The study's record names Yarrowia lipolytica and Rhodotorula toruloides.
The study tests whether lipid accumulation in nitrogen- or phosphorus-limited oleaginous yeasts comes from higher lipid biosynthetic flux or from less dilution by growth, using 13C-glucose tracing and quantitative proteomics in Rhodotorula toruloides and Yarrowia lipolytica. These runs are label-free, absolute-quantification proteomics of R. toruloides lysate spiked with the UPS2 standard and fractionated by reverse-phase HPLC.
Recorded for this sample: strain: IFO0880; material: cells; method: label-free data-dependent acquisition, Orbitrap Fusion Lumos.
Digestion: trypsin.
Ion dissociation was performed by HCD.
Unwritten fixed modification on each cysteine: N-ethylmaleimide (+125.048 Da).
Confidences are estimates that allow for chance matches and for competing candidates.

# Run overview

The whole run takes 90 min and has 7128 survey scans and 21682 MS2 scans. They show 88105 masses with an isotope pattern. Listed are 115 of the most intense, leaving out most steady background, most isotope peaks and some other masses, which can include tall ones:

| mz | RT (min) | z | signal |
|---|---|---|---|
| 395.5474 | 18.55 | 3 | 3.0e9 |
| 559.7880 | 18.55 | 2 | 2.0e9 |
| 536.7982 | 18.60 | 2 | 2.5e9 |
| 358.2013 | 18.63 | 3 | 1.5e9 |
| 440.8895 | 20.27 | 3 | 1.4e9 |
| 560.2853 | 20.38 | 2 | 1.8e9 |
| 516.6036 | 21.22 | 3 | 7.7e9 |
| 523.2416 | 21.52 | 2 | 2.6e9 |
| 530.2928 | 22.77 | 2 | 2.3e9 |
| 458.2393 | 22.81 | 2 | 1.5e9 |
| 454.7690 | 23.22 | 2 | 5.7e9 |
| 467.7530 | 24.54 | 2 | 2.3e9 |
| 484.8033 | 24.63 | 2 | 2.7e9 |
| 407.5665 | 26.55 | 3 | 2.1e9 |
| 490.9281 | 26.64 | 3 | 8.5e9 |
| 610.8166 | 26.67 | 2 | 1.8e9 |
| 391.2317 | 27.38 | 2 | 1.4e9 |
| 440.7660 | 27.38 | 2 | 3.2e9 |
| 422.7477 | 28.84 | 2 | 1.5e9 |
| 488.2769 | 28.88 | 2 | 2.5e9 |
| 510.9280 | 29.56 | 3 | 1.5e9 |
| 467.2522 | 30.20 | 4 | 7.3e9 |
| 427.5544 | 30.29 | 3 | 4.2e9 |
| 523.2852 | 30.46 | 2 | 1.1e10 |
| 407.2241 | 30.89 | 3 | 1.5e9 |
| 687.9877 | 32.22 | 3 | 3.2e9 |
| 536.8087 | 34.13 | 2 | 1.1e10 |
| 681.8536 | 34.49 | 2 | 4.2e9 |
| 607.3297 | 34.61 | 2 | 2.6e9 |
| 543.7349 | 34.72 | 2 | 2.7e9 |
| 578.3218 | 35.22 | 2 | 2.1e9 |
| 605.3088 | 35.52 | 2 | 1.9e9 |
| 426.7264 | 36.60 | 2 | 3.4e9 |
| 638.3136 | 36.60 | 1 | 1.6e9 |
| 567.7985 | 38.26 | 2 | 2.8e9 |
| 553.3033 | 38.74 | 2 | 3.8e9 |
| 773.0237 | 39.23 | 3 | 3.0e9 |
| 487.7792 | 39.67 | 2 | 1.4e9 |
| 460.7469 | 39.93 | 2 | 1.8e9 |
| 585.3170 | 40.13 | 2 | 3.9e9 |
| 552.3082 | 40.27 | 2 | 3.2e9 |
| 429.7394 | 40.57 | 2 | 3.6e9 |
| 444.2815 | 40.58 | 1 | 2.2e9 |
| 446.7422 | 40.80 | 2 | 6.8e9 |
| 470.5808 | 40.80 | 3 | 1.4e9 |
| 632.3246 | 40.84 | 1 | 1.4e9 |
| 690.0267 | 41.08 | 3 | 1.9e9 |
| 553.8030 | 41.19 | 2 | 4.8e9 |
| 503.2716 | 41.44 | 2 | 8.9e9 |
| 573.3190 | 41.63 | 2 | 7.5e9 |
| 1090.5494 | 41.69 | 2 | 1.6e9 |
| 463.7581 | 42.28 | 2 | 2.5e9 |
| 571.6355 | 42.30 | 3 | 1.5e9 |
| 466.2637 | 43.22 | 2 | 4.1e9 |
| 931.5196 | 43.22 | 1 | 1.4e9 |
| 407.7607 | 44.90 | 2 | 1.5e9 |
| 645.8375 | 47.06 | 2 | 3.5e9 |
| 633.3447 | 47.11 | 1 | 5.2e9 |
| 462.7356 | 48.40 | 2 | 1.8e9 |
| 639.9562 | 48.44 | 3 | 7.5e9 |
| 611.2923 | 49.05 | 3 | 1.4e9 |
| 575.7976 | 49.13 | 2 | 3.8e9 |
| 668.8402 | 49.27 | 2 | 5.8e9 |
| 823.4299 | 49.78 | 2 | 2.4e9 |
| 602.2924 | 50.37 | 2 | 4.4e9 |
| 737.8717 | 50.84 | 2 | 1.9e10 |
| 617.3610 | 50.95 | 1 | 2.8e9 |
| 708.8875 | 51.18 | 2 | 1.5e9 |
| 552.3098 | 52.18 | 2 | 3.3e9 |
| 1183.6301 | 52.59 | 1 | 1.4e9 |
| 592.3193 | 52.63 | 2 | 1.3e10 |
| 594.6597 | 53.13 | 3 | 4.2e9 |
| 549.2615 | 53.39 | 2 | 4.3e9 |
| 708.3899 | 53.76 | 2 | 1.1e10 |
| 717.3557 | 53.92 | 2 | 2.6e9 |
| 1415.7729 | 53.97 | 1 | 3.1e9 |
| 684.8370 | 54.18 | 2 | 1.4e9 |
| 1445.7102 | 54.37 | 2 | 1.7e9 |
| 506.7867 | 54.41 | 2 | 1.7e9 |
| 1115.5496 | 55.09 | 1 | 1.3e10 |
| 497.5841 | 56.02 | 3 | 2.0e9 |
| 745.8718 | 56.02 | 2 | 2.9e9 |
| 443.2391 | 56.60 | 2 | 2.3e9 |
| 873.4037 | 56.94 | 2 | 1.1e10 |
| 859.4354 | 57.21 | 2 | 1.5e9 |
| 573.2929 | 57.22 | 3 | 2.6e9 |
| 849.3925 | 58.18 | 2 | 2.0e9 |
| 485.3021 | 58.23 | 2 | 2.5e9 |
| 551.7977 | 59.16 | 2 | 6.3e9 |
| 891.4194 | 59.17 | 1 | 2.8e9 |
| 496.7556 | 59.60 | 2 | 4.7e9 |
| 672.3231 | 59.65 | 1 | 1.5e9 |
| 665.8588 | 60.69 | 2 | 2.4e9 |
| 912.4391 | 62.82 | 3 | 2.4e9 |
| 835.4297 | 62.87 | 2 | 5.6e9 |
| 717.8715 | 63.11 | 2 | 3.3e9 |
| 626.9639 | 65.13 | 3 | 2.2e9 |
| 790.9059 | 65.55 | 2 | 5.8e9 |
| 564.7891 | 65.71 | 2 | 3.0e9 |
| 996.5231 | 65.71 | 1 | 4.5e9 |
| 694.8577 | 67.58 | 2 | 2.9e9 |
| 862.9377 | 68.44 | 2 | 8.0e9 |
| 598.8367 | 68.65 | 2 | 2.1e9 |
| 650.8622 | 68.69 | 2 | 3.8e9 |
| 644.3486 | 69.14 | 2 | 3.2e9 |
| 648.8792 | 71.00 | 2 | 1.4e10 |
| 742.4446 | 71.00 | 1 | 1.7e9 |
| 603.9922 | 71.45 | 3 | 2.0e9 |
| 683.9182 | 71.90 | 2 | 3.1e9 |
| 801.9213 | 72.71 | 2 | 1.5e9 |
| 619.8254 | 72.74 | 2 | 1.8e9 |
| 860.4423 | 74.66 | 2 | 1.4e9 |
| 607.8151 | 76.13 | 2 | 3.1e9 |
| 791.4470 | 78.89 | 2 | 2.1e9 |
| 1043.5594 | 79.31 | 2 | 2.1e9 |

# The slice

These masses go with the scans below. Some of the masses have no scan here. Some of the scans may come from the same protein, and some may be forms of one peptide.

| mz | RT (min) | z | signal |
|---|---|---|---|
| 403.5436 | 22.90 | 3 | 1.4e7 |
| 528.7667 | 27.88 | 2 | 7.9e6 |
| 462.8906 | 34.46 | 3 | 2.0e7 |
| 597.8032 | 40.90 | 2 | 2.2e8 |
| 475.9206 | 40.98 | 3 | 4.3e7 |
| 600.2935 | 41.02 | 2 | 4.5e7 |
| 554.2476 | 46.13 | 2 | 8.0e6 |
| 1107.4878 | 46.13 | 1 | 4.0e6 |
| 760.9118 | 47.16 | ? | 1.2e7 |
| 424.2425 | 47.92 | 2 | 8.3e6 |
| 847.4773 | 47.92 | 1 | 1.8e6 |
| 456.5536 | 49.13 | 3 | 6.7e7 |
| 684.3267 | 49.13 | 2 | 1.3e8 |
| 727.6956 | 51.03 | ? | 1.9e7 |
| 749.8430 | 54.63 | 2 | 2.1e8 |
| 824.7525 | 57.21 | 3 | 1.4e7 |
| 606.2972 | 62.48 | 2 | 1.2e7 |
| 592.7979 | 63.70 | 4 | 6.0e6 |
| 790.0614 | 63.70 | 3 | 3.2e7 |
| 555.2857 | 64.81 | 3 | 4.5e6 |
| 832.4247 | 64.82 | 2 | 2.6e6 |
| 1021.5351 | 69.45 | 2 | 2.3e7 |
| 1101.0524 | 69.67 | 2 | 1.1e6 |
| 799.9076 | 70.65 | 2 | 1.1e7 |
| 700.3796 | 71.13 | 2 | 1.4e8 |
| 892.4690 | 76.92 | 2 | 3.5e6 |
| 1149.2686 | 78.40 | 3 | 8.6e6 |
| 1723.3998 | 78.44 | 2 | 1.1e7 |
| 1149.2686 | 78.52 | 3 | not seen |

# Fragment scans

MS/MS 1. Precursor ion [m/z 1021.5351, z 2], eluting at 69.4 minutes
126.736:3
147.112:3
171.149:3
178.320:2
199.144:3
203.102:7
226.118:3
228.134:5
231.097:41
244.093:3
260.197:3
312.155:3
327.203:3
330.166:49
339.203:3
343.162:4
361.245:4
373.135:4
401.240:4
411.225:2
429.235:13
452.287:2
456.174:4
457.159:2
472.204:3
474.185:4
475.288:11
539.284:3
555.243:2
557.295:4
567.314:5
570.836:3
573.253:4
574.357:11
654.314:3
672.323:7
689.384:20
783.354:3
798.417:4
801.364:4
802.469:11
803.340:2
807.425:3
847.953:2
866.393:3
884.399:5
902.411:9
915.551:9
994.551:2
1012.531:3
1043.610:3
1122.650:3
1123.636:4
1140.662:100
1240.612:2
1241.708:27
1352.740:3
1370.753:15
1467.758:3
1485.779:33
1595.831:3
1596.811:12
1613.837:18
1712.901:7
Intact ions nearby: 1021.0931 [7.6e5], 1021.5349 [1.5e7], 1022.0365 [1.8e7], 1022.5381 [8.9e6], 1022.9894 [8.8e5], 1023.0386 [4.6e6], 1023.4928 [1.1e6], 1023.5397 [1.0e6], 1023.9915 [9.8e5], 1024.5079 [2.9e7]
Top candidate: TEVVQDETPQLLDVNTIK
Confidence in the match: 99%
Annotation: 147.112 y1, 260.197 y2, 361.245 y3, 475.288 y4, 574.357 y5, 689.384 y6, 802.469 y7, 915.551 y8, 1043.610 y9, 1140.662 y10, 570.836 y10++, 1241.708 y11, 1370.753 y12, 1485.779 y13, 1613.837 y14, 807.425 y14++, 1712.901 y15, 231.097 b2, 330.166 b3, 429.235 b4, 557.295 b5, 672.323 b6, 801.364 b7, 902.411 b8, 1240.612 b11, 1122.650 y10-H2O, 1123.636 y10-NH3, 1352.740 y12-H2O, 1467.758 y13-H2O, 1595.831 y14-H2O, 1596.811 y14-NH3, 798.417 y14-H2O++, 847.953 y15-H2O++, 312.155 b3-H2O, 411.225 b4-H2O, 539.284 b5-H2O, 654.314 b6-H2O, 783.354 b7-H2O, 884.399 b8-H2O, 203.102 a2, 401.240 a4, 1012.531 precursor-H2O++, 171.149 int VV-CO, 199.144 int VV, 226.118 int PQ, 228.134 int VQ, 244.093 int QD, 327.203 int VVQ, 339.203 int PQL, 343.162 int VQD, 373.135 int QDE, 452.287 int PQLL, 472.204 int VQDE, 474.185 int QDET, 567.314 int PQLLD

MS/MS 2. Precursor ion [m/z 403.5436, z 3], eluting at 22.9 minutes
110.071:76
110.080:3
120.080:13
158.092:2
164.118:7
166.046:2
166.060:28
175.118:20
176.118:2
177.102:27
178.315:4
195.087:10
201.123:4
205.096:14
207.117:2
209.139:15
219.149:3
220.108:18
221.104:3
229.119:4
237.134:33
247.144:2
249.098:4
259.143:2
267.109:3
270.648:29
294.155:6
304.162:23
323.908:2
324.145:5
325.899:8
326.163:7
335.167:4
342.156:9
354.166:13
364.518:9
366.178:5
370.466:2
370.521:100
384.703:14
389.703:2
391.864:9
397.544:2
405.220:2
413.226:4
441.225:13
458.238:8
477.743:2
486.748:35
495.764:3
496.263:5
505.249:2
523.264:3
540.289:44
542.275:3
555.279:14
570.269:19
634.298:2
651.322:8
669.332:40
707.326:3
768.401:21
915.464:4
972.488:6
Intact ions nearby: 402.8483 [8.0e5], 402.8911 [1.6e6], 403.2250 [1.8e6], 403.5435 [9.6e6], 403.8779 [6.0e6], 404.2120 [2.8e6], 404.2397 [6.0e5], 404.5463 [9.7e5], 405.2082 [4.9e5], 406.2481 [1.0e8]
Top candidate: VHGFVEHVER
Confidence in the match: 99%
Annotation: 175.118 y1, 304.162 y2, 768.401 y6, 384.703 y6++, 915.464 y7, 458.238 y7++, 972.488 y8, 486.748 y8++, 555.279 y9++, 370.521 y9+++, 237.134 b2, 294.155 b3, 441.225 b4, 540.289 b5, 270.648 b5++, 669.332 b6, 335.167 b6++, 158.092 y1-NH3, 523.264 y4-NH3, 477.743 y8-H2O++, 651.322 b6-H2O, 326.163 b6-H2O++, 209.139 a2, 413.226 a4, 397.544 precursor-H2O+++, 177.102 int GF-CO, 195.087 int HG, 201.123 int VE-CO, 205.096 int GF, 219.149 int FV-CO, 229.119 int VE, 247.144 int FV, 249.098 int EH-H2O, 267.109 int EH, 342.156 int HGF, 366.178 int VEH, 110.071 H immonium, 120.080 F immonium

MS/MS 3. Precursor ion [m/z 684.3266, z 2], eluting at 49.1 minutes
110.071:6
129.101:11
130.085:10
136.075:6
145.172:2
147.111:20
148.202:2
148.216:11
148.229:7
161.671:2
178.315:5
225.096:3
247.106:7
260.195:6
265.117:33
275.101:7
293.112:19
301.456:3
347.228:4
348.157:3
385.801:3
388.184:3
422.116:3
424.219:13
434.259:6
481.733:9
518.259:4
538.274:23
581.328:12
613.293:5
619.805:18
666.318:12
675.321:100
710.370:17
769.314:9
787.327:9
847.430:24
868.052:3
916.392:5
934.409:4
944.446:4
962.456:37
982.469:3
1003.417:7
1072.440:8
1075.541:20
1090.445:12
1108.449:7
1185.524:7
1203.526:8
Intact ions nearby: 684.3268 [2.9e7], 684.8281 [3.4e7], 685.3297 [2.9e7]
Top candidate: EYLDHEFSSLK
Confidence in the match: 99%
Annotation: 147.111 y1, 260.195 y2, 347.228 y3, 434.259 y4, 581.328 y5, 710.370 y6, 847.430 y7, 424.219 y7++, 962.456 y8, 481.733 y8++, 1075.541 y9, 538.274 y9++, 619.805 y10++, 293.112 b2, 787.327 b6, 1108.449 b9, 129.101 y1-H2O, 130.085 y1-NH3, 944.446 y8-H2O, 275.101 b2-H2O, 388.184 b3-H2O, 769.314 b6-H2O, 916.392 b7-H2O, 1003.417 b8-H2O, 1090.445 b9-H2O, 1203.526 b10-H2O, 265.117 a2, 675.321 precursor-H2O++, 110.071 H immonium, 136.075 Y immonium

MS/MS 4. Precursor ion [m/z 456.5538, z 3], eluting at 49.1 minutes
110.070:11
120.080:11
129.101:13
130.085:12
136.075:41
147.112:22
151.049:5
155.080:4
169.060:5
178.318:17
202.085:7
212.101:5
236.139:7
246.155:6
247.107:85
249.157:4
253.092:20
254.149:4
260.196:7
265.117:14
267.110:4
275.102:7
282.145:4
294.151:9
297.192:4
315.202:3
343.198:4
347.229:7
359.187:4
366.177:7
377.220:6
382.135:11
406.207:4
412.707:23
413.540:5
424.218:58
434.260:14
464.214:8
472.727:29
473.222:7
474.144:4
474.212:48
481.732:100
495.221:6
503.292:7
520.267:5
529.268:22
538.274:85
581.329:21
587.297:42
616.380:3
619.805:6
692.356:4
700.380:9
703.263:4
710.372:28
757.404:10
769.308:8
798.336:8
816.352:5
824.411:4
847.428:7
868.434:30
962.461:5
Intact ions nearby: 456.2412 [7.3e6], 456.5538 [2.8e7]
The same neutral mass as scan 3, in a different charge state and at about the same time. The peaks in common include that scan's y5, y6, y7, y7++, y8, y8++, y9++ and y10++.
Top candidate: EYLDHEFSSLK
Confidence in the match: 99%
Annotation: 147.112 y1, 260.196 y2, 347.229 y3, 434.260 y4, 581.329 y5, 710.372 y6, 847.428 y7, 424.218 y7++, 962.461 y8, 481.732 y8++, 538.274 y9++, 359.187 y9+++, 619.805 y10++, 413.540 y10+++, 129.101 y1-H2O, 130.085 y1-NH3, 692.356 y6-H2O, 472.727 y8-H2O++, 473.222 y8-NH3++, 529.268 y9-H2O++, 275.102 b2-H2O, 769.308 b6-H2O, 265.117 a2, 253.092 int DH, 267.110 int HE, 366.177 int LDH, 382.135 int DHE, 495.221 int LDHE, 110.070 H immonium, 120.080 F immonium, 136.075 Y immonium

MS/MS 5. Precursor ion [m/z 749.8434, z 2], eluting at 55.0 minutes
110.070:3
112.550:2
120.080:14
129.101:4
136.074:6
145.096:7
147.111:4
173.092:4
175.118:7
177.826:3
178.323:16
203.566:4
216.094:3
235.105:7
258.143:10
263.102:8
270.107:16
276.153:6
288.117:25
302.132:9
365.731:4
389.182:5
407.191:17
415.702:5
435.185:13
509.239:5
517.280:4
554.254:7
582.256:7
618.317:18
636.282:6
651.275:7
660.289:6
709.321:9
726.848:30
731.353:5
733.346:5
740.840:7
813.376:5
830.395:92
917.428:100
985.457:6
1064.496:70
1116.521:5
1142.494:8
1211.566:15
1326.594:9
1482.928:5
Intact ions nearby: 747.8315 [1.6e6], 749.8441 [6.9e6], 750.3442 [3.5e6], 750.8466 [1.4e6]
Top candidate: ATDFFSPDTVNER
Confidence in the match: 99%
Annotation: 175.118 y1, 618.317 y5, 733.346 y6, 830.395 y7, 415.702 y7++, 917.428 y8, 1064.496 y9, 1211.566 y10, 1326.594 y11, 173.092 b2, 288.117 b3, 435.185 b4, 582.256 b5, 813.376 y7-NH3, 407.191 y7-NH3++, 270.107 b3-H2O, 651.275 b6-H2O, 145.096 a2, 740.840 precursor-H2O++, 235.105 int FS, 263.102 int DF, 120.080 F immonium

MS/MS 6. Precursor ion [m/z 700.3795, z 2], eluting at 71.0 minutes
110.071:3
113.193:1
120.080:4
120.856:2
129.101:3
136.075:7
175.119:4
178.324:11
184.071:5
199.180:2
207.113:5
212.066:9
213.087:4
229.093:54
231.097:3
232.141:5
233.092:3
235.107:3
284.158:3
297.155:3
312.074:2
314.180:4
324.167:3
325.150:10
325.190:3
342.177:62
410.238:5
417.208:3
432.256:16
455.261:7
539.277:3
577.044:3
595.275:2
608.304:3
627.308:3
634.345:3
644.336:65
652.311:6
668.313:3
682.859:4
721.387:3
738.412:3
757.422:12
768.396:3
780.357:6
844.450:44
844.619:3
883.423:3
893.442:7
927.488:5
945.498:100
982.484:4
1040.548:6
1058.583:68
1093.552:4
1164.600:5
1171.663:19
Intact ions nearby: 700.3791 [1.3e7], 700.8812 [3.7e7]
Top candidate: NNLLTSLPDSIGR
Confidence in the match: 99%
Annotation: 175.119 y1, 232.141 y2, 432.256 y4, 644.336 y6, 757.422 y7, 844.450 y8, 945.498 y9, 1058.583 y10, 1171.663 y11, 229.093 b2, 342.177 b3, 455.261 b4, 627.308 y6-NH3, 927.488 y9-H2O, 212.066 b2-NH3, 324.167 b3-H2O, 325.150 b3-NH3, 539.277 b5-NH3, 738.412 b7-H2O, 314.180 a3, 213.087 int PD

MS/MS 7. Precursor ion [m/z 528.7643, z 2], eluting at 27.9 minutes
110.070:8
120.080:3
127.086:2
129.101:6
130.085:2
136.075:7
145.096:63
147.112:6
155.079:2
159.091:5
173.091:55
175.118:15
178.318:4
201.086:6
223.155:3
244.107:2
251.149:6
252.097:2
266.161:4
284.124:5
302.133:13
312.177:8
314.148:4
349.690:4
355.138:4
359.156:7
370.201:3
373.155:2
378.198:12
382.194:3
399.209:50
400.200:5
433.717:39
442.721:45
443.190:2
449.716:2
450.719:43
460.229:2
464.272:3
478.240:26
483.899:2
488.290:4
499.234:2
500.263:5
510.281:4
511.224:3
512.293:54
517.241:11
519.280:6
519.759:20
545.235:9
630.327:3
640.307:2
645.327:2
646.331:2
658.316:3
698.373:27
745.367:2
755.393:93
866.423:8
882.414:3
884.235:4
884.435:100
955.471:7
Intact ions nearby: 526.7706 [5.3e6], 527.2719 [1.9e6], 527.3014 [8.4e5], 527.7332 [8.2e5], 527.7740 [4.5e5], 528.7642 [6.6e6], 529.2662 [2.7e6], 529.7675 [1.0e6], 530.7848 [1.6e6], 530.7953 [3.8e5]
Top candidate: TAEGWISHR
Confidence in the match: 99%
Annotation: 175.118 y1, 312.177 y2, 399.209 y3, 512.293 y4, 698.373 y5, 349.690 y5++, 755.393 y6, 378.198 y6++, 884.435 y7, 442.721 y7++, 955.471 y8, 478.240 y8++, 173.091 b2, 302.133 b3, 359.156 b4, 545.235 b5, 658.316 b6, 882.414 b8, 866.423 y7-H2O, 433.717 y7-H2O++, 155.079 b2-H2O, 284.124 b3-H2O, 640.307 b6-H2O, 145.096 a2, 517.241 a5, 630.327 a6, 519.759 precursor-H2O++, 201.086 int AE, 244.107 int GW, 110.070 H immonium, 159.091 W immonium

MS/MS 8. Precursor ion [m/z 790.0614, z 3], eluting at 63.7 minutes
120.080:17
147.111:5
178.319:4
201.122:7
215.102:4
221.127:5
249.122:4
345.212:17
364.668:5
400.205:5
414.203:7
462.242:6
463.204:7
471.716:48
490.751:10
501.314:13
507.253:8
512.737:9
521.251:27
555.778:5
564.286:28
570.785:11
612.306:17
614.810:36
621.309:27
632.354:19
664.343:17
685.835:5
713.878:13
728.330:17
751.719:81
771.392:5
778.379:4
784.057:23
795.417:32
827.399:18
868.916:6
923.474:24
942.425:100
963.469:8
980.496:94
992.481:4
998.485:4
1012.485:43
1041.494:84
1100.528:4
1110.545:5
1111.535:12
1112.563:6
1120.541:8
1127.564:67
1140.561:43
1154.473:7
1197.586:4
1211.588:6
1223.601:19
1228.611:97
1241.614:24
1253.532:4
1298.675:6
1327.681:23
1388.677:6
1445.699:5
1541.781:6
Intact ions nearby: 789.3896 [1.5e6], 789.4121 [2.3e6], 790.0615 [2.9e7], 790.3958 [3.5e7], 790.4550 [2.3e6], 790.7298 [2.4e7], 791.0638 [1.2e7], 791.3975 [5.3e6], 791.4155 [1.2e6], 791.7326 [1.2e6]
Top candidate: DLRDNNVDVVTFGQYMRPTK
Confidence in the match: 99%
Annotation: 147.111 y1, 345.212 y3, 501.314 y4, 632.354 y5, 795.417 y6, 923.474 y7, 462.242 y7++, 980.496 y8, 490.751 y8++, 1127.564 y9, 564.286 y9++, 1228.611 y10, 614.810 y10++, 1327.681 y11, 664.343 y11++, 713.878 y12++, 1541.781 y13, 771.392 y13++, 992.481 y17++, 751.719 y19+++, 728.330 b6, 364.668 b6++, 827.399 b7, 414.203 b7++, 942.425 b8, 471.716 b8++, 1041.494 b9, 521.251 b9++, 1140.561 b10, 570.785 b10++, 1241.614 b11, 621.309 b11++, 1388.677 b12, 1445.699 b13, 868.916 b15++, 1012.485 b17++, 1111.535 b19++, 963.469 y8-NH3, 1110.545 y9-NH3, 555.778 y9-NH3++, 1211.588 y10-NH3, 463.204 b8-NH3++, 512.737 b9-NH3++, 1223.601 b11-H2O, 612.306 b11-H2O++, 685.835 b12-H2O++, 201.122 a2, 1112.563 a10, 784.057 precursor-H2O+++, 215.102 int VD, 221.127 int TF-CO, 249.122 int TF, 120.080 F immonium

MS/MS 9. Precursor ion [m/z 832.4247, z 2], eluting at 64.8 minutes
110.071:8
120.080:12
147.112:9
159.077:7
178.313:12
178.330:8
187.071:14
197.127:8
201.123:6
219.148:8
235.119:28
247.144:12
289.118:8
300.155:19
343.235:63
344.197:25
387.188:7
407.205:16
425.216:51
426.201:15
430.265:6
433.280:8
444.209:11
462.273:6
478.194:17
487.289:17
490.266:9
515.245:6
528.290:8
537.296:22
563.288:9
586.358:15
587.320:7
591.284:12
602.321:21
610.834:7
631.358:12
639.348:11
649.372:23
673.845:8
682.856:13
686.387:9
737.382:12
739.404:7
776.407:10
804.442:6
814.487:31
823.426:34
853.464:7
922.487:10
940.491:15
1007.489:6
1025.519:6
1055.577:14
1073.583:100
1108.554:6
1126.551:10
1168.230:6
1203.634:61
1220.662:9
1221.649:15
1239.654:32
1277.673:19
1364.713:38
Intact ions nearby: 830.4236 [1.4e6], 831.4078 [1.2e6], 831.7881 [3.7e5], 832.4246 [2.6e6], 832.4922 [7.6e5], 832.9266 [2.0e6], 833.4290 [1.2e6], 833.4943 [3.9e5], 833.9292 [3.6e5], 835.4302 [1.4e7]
Top candidate: DAISGFPSLHTIPHTA
Confidence in the match: 99%
Annotation: 425.216 y4, 639.348 y6, 776.407 y7, 1073.583 y10, 537.296 y10++, 1220.662 y11, 610.834 y11++, 1277.673 y12, 1364.713 y13, 682.856 y13++, 739.404 y14++, 187.071 b2, 300.155 b3, 387.188 b4, 444.209 b5, 591.284 b6, 1025.519 b10, 1126.551 b11, 1239.654 b12, 737.382 b14++, 407.205 y4-H2O, 1055.577 y10-H2O, 528.290 y10-H2O++, 673.845 y13-H2O++, 426.201 b5-H2O, 1007.489 b10-H2O, 1108.554 b11-H2O, 1221.649 b12-H2O, 159.077 a2, 563.288 a6, 823.426 precursor-H2O++, 201.123 int IS, 235.119 int PH, 649.372 int PSLHTI, 110.071 H immonium, 120.080 F immonium

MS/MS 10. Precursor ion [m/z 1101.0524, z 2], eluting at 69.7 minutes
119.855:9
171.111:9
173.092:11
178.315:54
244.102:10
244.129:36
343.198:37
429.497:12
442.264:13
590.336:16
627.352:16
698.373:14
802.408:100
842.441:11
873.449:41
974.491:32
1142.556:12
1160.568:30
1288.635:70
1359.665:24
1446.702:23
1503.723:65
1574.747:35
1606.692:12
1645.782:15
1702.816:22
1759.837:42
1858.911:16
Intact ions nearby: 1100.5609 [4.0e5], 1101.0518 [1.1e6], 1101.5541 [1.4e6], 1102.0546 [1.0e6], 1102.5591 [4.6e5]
Top candidate: TAAVVGGAAGSAGAWTAPDSWAVK
Confidence in the match: 99%
Annotation: 590.336 y5, 802.408 y7, 873.449 y8, 974.491 y9, 1160.568 y10, 1288.635 y12, 1359.665 y13, 1446.702 y14, 1503.723 y15, 1574.747 y16, 1645.782 y17, 1702.816 y18, 1759.837 y19, 1858.911 y20, 173.092 b2, 244.129 b3, 343.198 b4, 442.264 b5, 627.352 b8, 698.373 b9, 842.441 b11, 1142.556 y10-H2O, 171.111 int AV

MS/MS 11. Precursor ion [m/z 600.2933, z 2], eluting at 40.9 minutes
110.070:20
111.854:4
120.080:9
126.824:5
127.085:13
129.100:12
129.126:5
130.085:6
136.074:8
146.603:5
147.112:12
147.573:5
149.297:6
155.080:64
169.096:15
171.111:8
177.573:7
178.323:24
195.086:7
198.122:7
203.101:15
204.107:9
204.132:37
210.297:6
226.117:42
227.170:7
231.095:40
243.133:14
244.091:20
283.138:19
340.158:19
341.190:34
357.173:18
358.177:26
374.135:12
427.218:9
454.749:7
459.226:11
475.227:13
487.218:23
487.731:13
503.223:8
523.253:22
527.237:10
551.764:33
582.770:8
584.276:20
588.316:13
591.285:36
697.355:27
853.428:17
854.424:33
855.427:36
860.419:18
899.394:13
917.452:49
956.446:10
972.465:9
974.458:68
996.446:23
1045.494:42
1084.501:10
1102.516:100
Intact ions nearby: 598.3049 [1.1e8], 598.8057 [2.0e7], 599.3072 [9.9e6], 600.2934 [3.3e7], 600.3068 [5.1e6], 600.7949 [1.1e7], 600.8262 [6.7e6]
Top candidate: PGAGGYLNEHGK
Confidence in the match: 99%
Annotation: 147.112 y1, 204.132 y2, 341.190 y3, 584.276 y5, 697.355 y6, 860.419 y7, 917.452 y8, 459.226 y8++, 974.458 y9, 487.731 y9++, 1045.494 y10, 523.253 y10++, 1102.516 y11, 551.764 y11++, 155.080 b2, 226.117 b3, 283.138 b4, 340.158 b5, 503.223 b6, 996.446 b10, 527.237 b11++, 129.100 y1-H2O, 130.085 y1-NH3, 956.446 y9-H2O, 1084.501 y11-H2O, 127.085 a2, 198.122 a3, 475.227 a6, 591.285 precursor-H2O++, 195.086 int HG, 244.091 int NE, 357.173 int LNE, 110.070 H immonium, 136.074 Y immonium

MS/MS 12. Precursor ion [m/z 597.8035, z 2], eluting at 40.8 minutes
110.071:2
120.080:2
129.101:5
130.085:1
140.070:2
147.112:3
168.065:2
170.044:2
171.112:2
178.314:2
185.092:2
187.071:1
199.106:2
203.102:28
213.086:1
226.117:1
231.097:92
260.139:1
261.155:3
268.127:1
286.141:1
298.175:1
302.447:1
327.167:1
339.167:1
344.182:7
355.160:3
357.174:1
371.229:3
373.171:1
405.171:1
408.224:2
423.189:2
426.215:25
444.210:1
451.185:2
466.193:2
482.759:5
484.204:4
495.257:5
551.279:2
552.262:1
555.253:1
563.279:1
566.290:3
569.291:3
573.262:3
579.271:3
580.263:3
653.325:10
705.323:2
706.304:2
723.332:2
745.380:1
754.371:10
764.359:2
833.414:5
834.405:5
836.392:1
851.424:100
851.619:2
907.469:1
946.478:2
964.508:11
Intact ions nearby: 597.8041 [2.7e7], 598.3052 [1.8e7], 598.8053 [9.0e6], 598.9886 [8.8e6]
Top candidate: TEIPTSASFNK
Confidence in the match: 99%
Annotation: 147.112 y1, 261.155 y2, 408.224 y3, 495.257 y4, 566.290 y5, 653.325 y6, 327.167 y6++, 754.371 y7, 851.424 y8, 426.215 y8++, 964.508 y9, 482.759 y9++, 231.097 b2, 344.182 b3, 129.101 y1-H2O, 130.085 y1-NH3, 833.414 y8-H2O, 834.405 y8-NH3, 213.086 b2-H2O, 203.102 a2, 171.112 int PT-CO, 199.106 int PT, 268.127 int PTS-H2O, 286.141 int PTS, 357.174 int PTSA, 444.210 int PTSAS, 120.080 F immonium

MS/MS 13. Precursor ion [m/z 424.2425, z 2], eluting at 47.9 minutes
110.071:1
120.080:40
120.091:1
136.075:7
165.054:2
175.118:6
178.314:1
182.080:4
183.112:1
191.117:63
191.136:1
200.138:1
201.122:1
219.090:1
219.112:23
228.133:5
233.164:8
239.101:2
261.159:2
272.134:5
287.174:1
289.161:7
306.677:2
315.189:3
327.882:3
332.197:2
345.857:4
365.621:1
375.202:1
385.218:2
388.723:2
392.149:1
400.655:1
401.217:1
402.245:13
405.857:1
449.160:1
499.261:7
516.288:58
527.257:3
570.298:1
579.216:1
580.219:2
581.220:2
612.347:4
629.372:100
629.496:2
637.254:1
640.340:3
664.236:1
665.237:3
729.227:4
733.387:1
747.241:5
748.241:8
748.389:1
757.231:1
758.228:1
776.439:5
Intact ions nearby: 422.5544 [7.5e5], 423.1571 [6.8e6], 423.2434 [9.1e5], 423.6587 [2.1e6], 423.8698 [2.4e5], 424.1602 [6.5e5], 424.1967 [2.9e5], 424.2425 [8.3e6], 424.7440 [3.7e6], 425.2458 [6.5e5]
Top candidate: AFLNINR
Confidence in the match: 99%
Annotation: 175.118 y1, 289.161 y2, 402.245 y3, 516.288 y4, 629.372 y5, 315.189 y5++, 776.439 y6, 388.723 y6++, 219.112 b2, 332.197 b3, 272.134 y2-NH3, 385.218 y3-NH3, 499.261 y4-NH3, 612.347 y5-NH3, 306.677 y5-NH3++, 191.117 a2, 200.138 int LN-CO, 228.133 int LN, 233.164 int FL-CO, 261.159 int FL, 375.202 int FLN, 120.080 F immonium

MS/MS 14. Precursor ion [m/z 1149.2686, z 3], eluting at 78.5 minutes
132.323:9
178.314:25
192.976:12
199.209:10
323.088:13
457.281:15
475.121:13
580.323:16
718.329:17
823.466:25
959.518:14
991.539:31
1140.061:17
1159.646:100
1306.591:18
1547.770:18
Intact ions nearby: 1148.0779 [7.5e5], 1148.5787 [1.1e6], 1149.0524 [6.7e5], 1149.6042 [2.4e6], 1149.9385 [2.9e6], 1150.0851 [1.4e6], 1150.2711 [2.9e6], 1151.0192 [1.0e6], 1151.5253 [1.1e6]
Top candidate: GATVTPSAVLNLTEQQYATGQGVPAPAPAPTPVNK
Confidence in the match: 60%
Next best: another sequence or form, probability 40%
Annotation: 457.281 y4, 823.466 y8, 991.539 y10, 1159.646 y12, 580.323 y12++

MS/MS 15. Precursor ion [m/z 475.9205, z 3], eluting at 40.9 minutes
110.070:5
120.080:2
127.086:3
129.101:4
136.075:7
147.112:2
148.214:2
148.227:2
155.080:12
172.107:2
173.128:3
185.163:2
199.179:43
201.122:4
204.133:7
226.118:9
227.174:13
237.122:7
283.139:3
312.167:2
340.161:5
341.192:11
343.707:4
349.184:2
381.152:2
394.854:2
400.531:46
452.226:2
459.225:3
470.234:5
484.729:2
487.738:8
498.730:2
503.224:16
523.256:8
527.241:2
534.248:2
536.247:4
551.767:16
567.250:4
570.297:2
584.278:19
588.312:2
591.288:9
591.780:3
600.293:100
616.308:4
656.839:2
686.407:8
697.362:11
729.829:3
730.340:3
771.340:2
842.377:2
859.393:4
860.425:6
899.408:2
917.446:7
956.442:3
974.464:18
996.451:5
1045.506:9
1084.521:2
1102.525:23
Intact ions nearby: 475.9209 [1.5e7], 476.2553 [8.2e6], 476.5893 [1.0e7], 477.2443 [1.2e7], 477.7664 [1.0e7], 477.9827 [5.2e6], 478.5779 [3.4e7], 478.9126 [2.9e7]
Against scan 11, this peptide measures about 226.17 Da heavier. Shared peaks include that scan's y8, y8++, y9, y9++, y10, y10++, y11 and y11++.
Top candidate: ILPGAGGYLNEHGK
Confidence in the match: 99%
Annotation: 147.112 y1, 204.133 y2, 341.192 y3, 470.234 y4, 584.278 y5, 697.362 y6, 349.184 y6++, 860.425 y7, 917.446 y8, 459.225 y8++, 974.464 y9, 487.738 y9++, 1045.506 y10, 523.256 y10++, 1102.525 y11, 551.767 y11++, 600.293 y12++, 400.531 y12+++, 656.839 y13++, 227.174 b2, 129.101 y1-H2O, 452.226 y4-H2O, 567.250 y5-NH3, 1084.521 y11-H2O, 591.288 y12-H2O++, 591.780 y12-NH3++, 199.179 a2, 127.086 int PG-CO, 155.080 int PG, 226.118 int PGA, 283.139 int PGAG, 340.161 int PGAGG, 381.152 int NEH, 503.224 int PGAGGY, 110.070 H immonium, 136.075 Y immonium

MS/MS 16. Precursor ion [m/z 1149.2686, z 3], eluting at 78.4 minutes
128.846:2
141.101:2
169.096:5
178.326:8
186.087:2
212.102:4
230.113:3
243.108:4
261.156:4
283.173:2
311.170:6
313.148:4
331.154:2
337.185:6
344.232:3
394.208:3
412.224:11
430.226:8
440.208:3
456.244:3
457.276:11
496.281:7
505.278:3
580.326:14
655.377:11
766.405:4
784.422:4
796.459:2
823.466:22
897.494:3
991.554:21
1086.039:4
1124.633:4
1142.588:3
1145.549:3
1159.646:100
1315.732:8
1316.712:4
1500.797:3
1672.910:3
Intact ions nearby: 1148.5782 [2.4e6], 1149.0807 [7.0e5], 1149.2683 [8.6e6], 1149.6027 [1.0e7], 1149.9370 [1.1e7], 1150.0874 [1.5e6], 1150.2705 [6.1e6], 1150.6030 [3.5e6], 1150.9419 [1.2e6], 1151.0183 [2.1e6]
Top candidate: GATVTPSAVLNLTEQQYATGQGVPAPAPAPTPVNK
Confidence in the match: 90%
Annotation: 261.156 y2, 457.276 y4, 655.377 y6, 823.466 y8, 991.554 y10, 496.281 y10++, 1159.646 y12, 580.326 y12++, 1315.732 y14, 1500.797 y16, 1672.910 y18, 230.113 b3, 430.226 b5, 784.422 b9, 897.494 b10, 1124.633 b12, 212.102 b3-H2O, 311.170 b4-H2O, 412.224 b5-H2O, 766.405 b9-H2O, 141.101 int PA-CO, 169.096 int PA, 186.087 int GQ, 243.108 int GQG, 337.185 int PAPA, 505.278 int PAPAPA

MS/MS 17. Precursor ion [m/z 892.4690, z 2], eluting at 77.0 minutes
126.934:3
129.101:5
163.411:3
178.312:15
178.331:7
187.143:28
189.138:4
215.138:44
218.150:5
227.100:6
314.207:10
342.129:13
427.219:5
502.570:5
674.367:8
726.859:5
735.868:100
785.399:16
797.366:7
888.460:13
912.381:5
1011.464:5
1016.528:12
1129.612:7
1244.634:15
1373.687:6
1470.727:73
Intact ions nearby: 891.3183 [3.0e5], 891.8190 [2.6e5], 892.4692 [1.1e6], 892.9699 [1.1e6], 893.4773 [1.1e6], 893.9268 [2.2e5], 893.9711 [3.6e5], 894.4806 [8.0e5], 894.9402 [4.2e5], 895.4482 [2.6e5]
Top candidate: TLVPEDLQDVDVELAK
Confidence in the match: 99%
Annotation: 218.150 y2, 674.367 y6, 888.460 y8, 1016.528 y9, 1129.612 y10, 1244.634 y11, 1373.687 y12, 1470.727 y13, 735.868 y13++, 785.399 y14++, 215.138 b2, 314.207 b3, 129.101 y1-H2O, 726.859 y13-H2O++, 187.143 a2, 227.100 int PE, 342.129 int PED

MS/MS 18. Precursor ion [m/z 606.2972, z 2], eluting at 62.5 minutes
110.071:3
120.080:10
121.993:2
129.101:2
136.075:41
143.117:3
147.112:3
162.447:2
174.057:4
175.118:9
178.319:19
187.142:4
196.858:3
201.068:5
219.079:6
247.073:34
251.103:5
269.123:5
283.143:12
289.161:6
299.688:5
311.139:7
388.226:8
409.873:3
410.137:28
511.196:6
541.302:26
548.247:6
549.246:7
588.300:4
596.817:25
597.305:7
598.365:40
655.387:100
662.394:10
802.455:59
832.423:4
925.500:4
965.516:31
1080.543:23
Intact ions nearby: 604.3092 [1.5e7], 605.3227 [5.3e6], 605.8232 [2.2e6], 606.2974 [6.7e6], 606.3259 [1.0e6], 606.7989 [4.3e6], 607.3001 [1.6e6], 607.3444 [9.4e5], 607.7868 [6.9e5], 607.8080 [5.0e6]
Top candidate: MDYFGPIVNR
Confidence in the match: 99%
Annotation: 175.118 y1, 289.161 y2, 388.226 y3, 598.365 y5, 299.688 y5++, 655.387 y6, 802.455 y7, 965.516 y8, 1080.543 y9, 247.073 b2, 410.137 b3, 219.079 a2, 283.143 int YF-CO, 311.139 int YF, 120.080 F immonium, 136.075 Y immonium

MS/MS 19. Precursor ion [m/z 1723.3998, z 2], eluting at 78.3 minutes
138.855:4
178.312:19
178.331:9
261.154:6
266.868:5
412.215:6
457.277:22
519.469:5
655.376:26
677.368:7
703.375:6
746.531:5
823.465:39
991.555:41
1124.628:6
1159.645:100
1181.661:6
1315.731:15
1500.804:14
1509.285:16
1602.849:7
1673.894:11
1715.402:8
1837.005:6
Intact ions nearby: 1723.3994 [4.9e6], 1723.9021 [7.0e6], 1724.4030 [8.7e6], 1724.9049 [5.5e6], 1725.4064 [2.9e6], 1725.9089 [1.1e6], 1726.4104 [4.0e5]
The same neutral mass as scan 16, at another charge and at about the same time. Recurring here: scan 16's y2, y4, y6, y8, y10, y12, y14 and y16.
Top candidate: GATVTPSAVLNLTEQQYATGQGVPAPAPAPTPVNK
Confidence in the match: 90%
Annotation: 261.154 y2, 457.277 y4, 655.376 y6, 823.465 y8, 991.555 y10, 1159.645 y12, 1315.731 y14, 1500.804 y16, 1124.628 b12, 412.215 b5-H2O

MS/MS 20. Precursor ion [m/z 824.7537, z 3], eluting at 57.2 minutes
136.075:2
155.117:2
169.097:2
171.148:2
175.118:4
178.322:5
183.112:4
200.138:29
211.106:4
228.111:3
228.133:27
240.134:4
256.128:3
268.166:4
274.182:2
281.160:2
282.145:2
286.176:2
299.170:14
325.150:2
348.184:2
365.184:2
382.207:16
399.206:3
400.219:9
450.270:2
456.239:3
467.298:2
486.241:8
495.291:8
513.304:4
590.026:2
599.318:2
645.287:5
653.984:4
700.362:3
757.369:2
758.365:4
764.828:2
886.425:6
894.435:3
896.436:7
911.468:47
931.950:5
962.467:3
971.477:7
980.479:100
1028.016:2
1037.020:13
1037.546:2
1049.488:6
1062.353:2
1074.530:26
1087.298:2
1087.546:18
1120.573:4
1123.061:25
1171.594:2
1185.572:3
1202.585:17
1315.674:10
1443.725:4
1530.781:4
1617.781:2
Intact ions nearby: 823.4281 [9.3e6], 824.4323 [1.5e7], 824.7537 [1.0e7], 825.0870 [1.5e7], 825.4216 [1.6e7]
Top candidate: NLATLPASSSSQLQYPNTLSSHR
Confidence in the match: 99%
Annotation: 175.118 y1, 399.206 y3, 486.241 y4, 599.318 y5, 700.362 y6, 911.468 y8, 456.239 y8++, 1074.530 y9, 1202.585 y10, 1315.674 y11, 1443.725 y12, 1530.781 y13, 1617.781 y14, 896.436 y16++, 931.950 y17++, 980.479 y18++, 1037.020 y19++, 1087.546 y20++, 1123.061 y21++, 228.133 b2, 299.170 b3, 400.219 b4, 513.304 b5, 894.435 y8-NH3, 1185.572 y10-NH3, 757.369 y13-NH3++, 971.477 y18-H2O++, 1028.016 y19-H2O++, 211.106 b2-NH3, 281.160 b3-H2O, 282.145 b3-NH3, 382.207 b4-H2O, 495.291 b5-H2O, 200.138 a2, 169.097 int PA, 256.128 int PAS, 268.166 int LAT-H2O, 286.176 int LAT, 136.075 Y immonium

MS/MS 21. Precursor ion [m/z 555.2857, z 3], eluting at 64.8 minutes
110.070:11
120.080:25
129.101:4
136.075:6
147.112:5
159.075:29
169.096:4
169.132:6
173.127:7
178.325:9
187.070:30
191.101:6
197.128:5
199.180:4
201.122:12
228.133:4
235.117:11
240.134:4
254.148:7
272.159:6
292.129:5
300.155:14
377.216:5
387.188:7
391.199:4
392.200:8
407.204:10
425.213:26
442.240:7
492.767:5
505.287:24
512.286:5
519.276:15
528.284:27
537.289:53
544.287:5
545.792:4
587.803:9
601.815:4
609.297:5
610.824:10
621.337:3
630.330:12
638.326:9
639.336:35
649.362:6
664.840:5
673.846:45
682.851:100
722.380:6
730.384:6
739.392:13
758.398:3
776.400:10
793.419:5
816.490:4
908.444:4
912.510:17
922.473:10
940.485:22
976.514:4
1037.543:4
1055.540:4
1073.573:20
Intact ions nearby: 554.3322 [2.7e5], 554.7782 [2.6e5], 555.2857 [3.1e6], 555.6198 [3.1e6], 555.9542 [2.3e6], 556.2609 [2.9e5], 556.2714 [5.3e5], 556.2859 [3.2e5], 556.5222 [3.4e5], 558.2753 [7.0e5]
The same neutral mass as scan 9, in a different charge state and at about the same time. Shared peaks include that scan's b4, y4, y7, y10, y10++, y11++, y13++ and y14++.
Top candidate: DAISGFPSLHTIPHTA
Confidence in the match: 99%
Annotation: 191.101 y2, 425.213 y4, 776.400 y7, 976.514 y9, 1073.573 y10, 537.289 y10++, 610.824 y11++, 682.851 y13++, 739.392 y14++, 187.070 b2, 300.155 b3, 387.188 b4, 407.204 y4-H2O, 621.337 y6-H2O, 758.398 y7-H2O, 528.284 y10-H2O++, 601.815 y11-H2O++, 630.330 y12-H2O++, 673.846 y13-H2O++, 730.384 y14-H2O++, 159.075 a2, 272.159 a3, 173.127 int IS-CO, 201.122 int IS, 235.117 int PH, 292.129 int SGF, 649.362 int PSLHTI, 110.070 H immonium, 120.080 F immonium

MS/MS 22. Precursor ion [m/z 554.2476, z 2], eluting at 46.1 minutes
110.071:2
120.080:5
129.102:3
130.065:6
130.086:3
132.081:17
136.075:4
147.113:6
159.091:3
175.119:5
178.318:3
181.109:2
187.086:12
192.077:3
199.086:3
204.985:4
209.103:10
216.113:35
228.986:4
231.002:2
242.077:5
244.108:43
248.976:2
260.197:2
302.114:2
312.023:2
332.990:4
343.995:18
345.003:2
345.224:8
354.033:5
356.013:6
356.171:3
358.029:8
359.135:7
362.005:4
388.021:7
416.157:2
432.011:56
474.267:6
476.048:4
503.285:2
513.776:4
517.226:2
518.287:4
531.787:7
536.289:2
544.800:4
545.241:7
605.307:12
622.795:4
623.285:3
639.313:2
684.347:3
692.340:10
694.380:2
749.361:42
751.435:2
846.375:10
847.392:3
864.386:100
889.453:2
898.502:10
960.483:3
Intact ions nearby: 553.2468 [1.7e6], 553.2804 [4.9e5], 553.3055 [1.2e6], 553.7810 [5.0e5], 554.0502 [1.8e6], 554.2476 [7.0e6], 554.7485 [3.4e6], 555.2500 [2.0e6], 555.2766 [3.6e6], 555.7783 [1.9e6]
Top candidate: GWDGSMEGIR
Confidence in the match: 99%
Annotation: 175.119 y1, 345.224 y3, 474.267 y4, 605.307 y5, 692.340 y6, 749.361 y7, 864.386 y8, 244.108 b2, 359.135 b3, 416.157 b4, 846.375 y8-H2O, 517.226 y9-NH3++, 216.113 a2, 545.241 precursor-H2O++, 302.114 int WD, 159.091 W immonium

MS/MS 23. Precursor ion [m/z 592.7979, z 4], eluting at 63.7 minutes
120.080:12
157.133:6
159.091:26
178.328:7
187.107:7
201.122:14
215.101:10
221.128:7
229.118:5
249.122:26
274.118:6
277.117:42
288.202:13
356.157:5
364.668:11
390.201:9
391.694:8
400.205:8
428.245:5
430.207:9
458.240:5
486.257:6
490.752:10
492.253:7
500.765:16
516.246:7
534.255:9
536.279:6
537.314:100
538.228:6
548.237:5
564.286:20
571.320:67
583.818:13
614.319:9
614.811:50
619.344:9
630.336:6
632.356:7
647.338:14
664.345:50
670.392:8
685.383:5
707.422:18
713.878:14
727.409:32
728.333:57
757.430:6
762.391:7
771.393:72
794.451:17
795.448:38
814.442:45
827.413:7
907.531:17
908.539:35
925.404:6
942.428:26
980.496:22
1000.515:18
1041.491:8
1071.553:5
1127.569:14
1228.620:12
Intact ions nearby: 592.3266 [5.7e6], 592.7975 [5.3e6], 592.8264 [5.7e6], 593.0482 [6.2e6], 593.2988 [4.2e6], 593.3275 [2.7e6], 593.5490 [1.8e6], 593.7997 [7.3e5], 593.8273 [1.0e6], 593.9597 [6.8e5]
Same neutral mass as scan 8, at another charge and at about the same time. Shared peaks include scan 8's y8++, y9, y9++, y10, y10++, y11++, y12++ and y13++.
Top candidate: DLRDNNVDVVTFGQYMRPTK
Confidence in the match: 90%
Annotation: 632.356 y5, 980.496 y8, 490.752 y8++, 1127.569 y9, 564.286 y9++, 1228.620 y10, 614.811 y10++, 664.345 y11++, 713.878 y12++, 771.393 y13++, 229.118 b2, 728.333 b6, 364.668 b6++, 942.428 b8, 1041.491 b9, 762.391 y13-H2O++, 356.157 b6-NH3++, 925.404 b8-NH3, 201.122 a2, 120.080 F immonium

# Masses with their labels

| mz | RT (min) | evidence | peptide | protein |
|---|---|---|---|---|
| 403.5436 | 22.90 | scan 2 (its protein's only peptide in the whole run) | VHGFVEHVER | Alpha/Beta hydrolase fold (A0A0K3CR43) (rests on one peptide) |
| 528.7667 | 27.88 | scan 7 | TAEGWISHR | Adenylate cyclase (A0A0K3C8T6) |
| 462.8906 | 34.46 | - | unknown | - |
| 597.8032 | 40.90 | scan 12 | TEIPTSASFNK | Lipoyl synthase, mitochondrial (A0A0K3CDC3) |
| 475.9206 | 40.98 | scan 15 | ILPGAGGYLNEHGK | 5'-3' exoribonuclease 1 (A0A2T0AIM4) |
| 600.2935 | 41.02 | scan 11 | PGAGGYLNEHGK | 5'-3' exoribonuclease 1 (A0A2T0AIM4) |
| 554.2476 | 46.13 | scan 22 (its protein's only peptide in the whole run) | GWDGSMEGIR | BY PROTMAP: gi|472588593|gb|EMS26065.1| Origin recognition complex, subunit 5 [Rhodosporidium toruloides NP11] gi|647396382|emb|CDR38517.1| RHTO0S03e10396g1_1 [Rhodosporidium toruloides] (A0A0K3C7V6) (rests on one peptide) |
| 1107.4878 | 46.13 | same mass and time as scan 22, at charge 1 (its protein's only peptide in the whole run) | GWDGSMEGIR | BY PROTMAP: gi|472588593|gb|EMS26065.1| Origin recognition complex, subunit 5 [Rhodosporidium toruloides NP11] gi|647396382|emb|CDR38517.1| RHTO0S03e10396g1_1 [Rhodosporidium toruloides] (A0A0K3C7V6) (rests on one peptide) |
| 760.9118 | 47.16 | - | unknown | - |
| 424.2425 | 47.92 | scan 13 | AFLNINR | Adenylate cyclase (A0A0K3C8T6) |
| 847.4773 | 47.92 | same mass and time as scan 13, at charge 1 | AFLNINR | Adenylate cyclase (A0A0K3C8T6) |
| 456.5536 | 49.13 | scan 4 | EYLDHEFSSLK | 5'-3' exoribonuclease 1 (A0A2T0AIM4) |
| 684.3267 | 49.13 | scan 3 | EYLDHEFSSLK | 5'-3' exoribonuclease 1 (A0A2T0AIM4) |
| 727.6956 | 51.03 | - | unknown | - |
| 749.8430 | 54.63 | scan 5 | ATDFFSPDTVNER | 5'-3' exoribonuclease 1 (A0A2T0AIM4) |
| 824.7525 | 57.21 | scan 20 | NLATLPASSSSQLQYPNTLSSHR | 5'-3' exoribonuclease 1 (A0A2T0AIM4) |
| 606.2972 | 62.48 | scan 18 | MDYFGPIVNR | Adenylate cyclase (A0A0K3C8T6) |
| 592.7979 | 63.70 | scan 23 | DLRDNNVDVVTFGQYMRPTK | Lipoyl synthase, mitochondrial (A0A0K3CDC3) |
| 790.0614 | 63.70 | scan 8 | DLRDNNVDVVTFGQYMRPTK | Lipoyl synthase, mitochondrial (A0A0K3CDC3) |
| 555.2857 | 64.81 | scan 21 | DAISGFPSLHTIPHTA | 5'-3' exoribonuclease 1 (A0A2T0AIM4) |
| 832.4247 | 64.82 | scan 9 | DAISGFPSLHTIPHTA | 5'-3' exoribonuclease 1 (A0A2T0AIM4) |
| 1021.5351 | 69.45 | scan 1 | TEVVQDETPQLLDVNTIK | Adenylate cyclase (A0A0K3C8T6) |
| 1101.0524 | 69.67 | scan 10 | TAAVVGGAAGSAGAWTAPDSWAVK | Adenylate cyclase (A0A0K3C8T6) |
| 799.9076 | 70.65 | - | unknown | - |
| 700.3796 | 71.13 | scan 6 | NNLLTSLPDSIGR | Adenylate cyclase (A0A0K3C8T6) |
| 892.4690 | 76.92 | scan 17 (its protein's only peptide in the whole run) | TLVPEDLQDVDVELAK | BY PROTMAP: gi|647394756|emb|CDR35990.1| RHTO0S01e11694g1_1 [Rhodosporidium toruloides] (A0A0K3C9N5) (rests on one peptide) |
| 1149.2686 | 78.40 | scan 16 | GATVTPSAVLNLTEQQYATGQGVPAPAPAPTPVNK | 5'-3' exoribonuclease 1 (A0A2T0AIM4) |
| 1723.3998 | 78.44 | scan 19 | GATVTPSAVLNLTEQQYATGQGVPAPAPAPTPVNK | 5'-3' exoribonuclease 1 (A0A2T0AIM4) |
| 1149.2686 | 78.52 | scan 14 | GATVTPSAVLNLTEQQYATGQGVPAPAPAPTPVNK (uncertain) | 5'-3' exoribonuclease 1 (A0A2T0AIM4), if the peptide is right |

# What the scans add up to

- Scans 1, 6, 7, 10, 13 and 18: 6 peptides of Adenylate cyclase (FGENESH: predicted gene_3.471, A0A0K3C8T6). These scans cover residues 387-410, 930-942, 1316-1322, 1406-1414, 1695-1704 and 1823-1840 of its 2009 residues.
- Scans 3, 4, 5, 9, 11, 15, 16, 19, 20 and 21: 7 peptides of 5'-3' exoribonuclease 1 (AAT19DRAFT_8917, A0A2T0AIM4). These scans cover residues 222-232, 283-296, 371-393, 773-788, 1107-1119 and 1251-1285 of its 1489 residues. Scan 14 may belong here too.
- Scans 8, 12 and 23: 2 peptides of Lipoyl synthase, mitochondrial (FGENESH: predicted gene_5.304, A0A0K3CDC3). These scans cover residues 625-635 and 837-856 of its 1051 residues.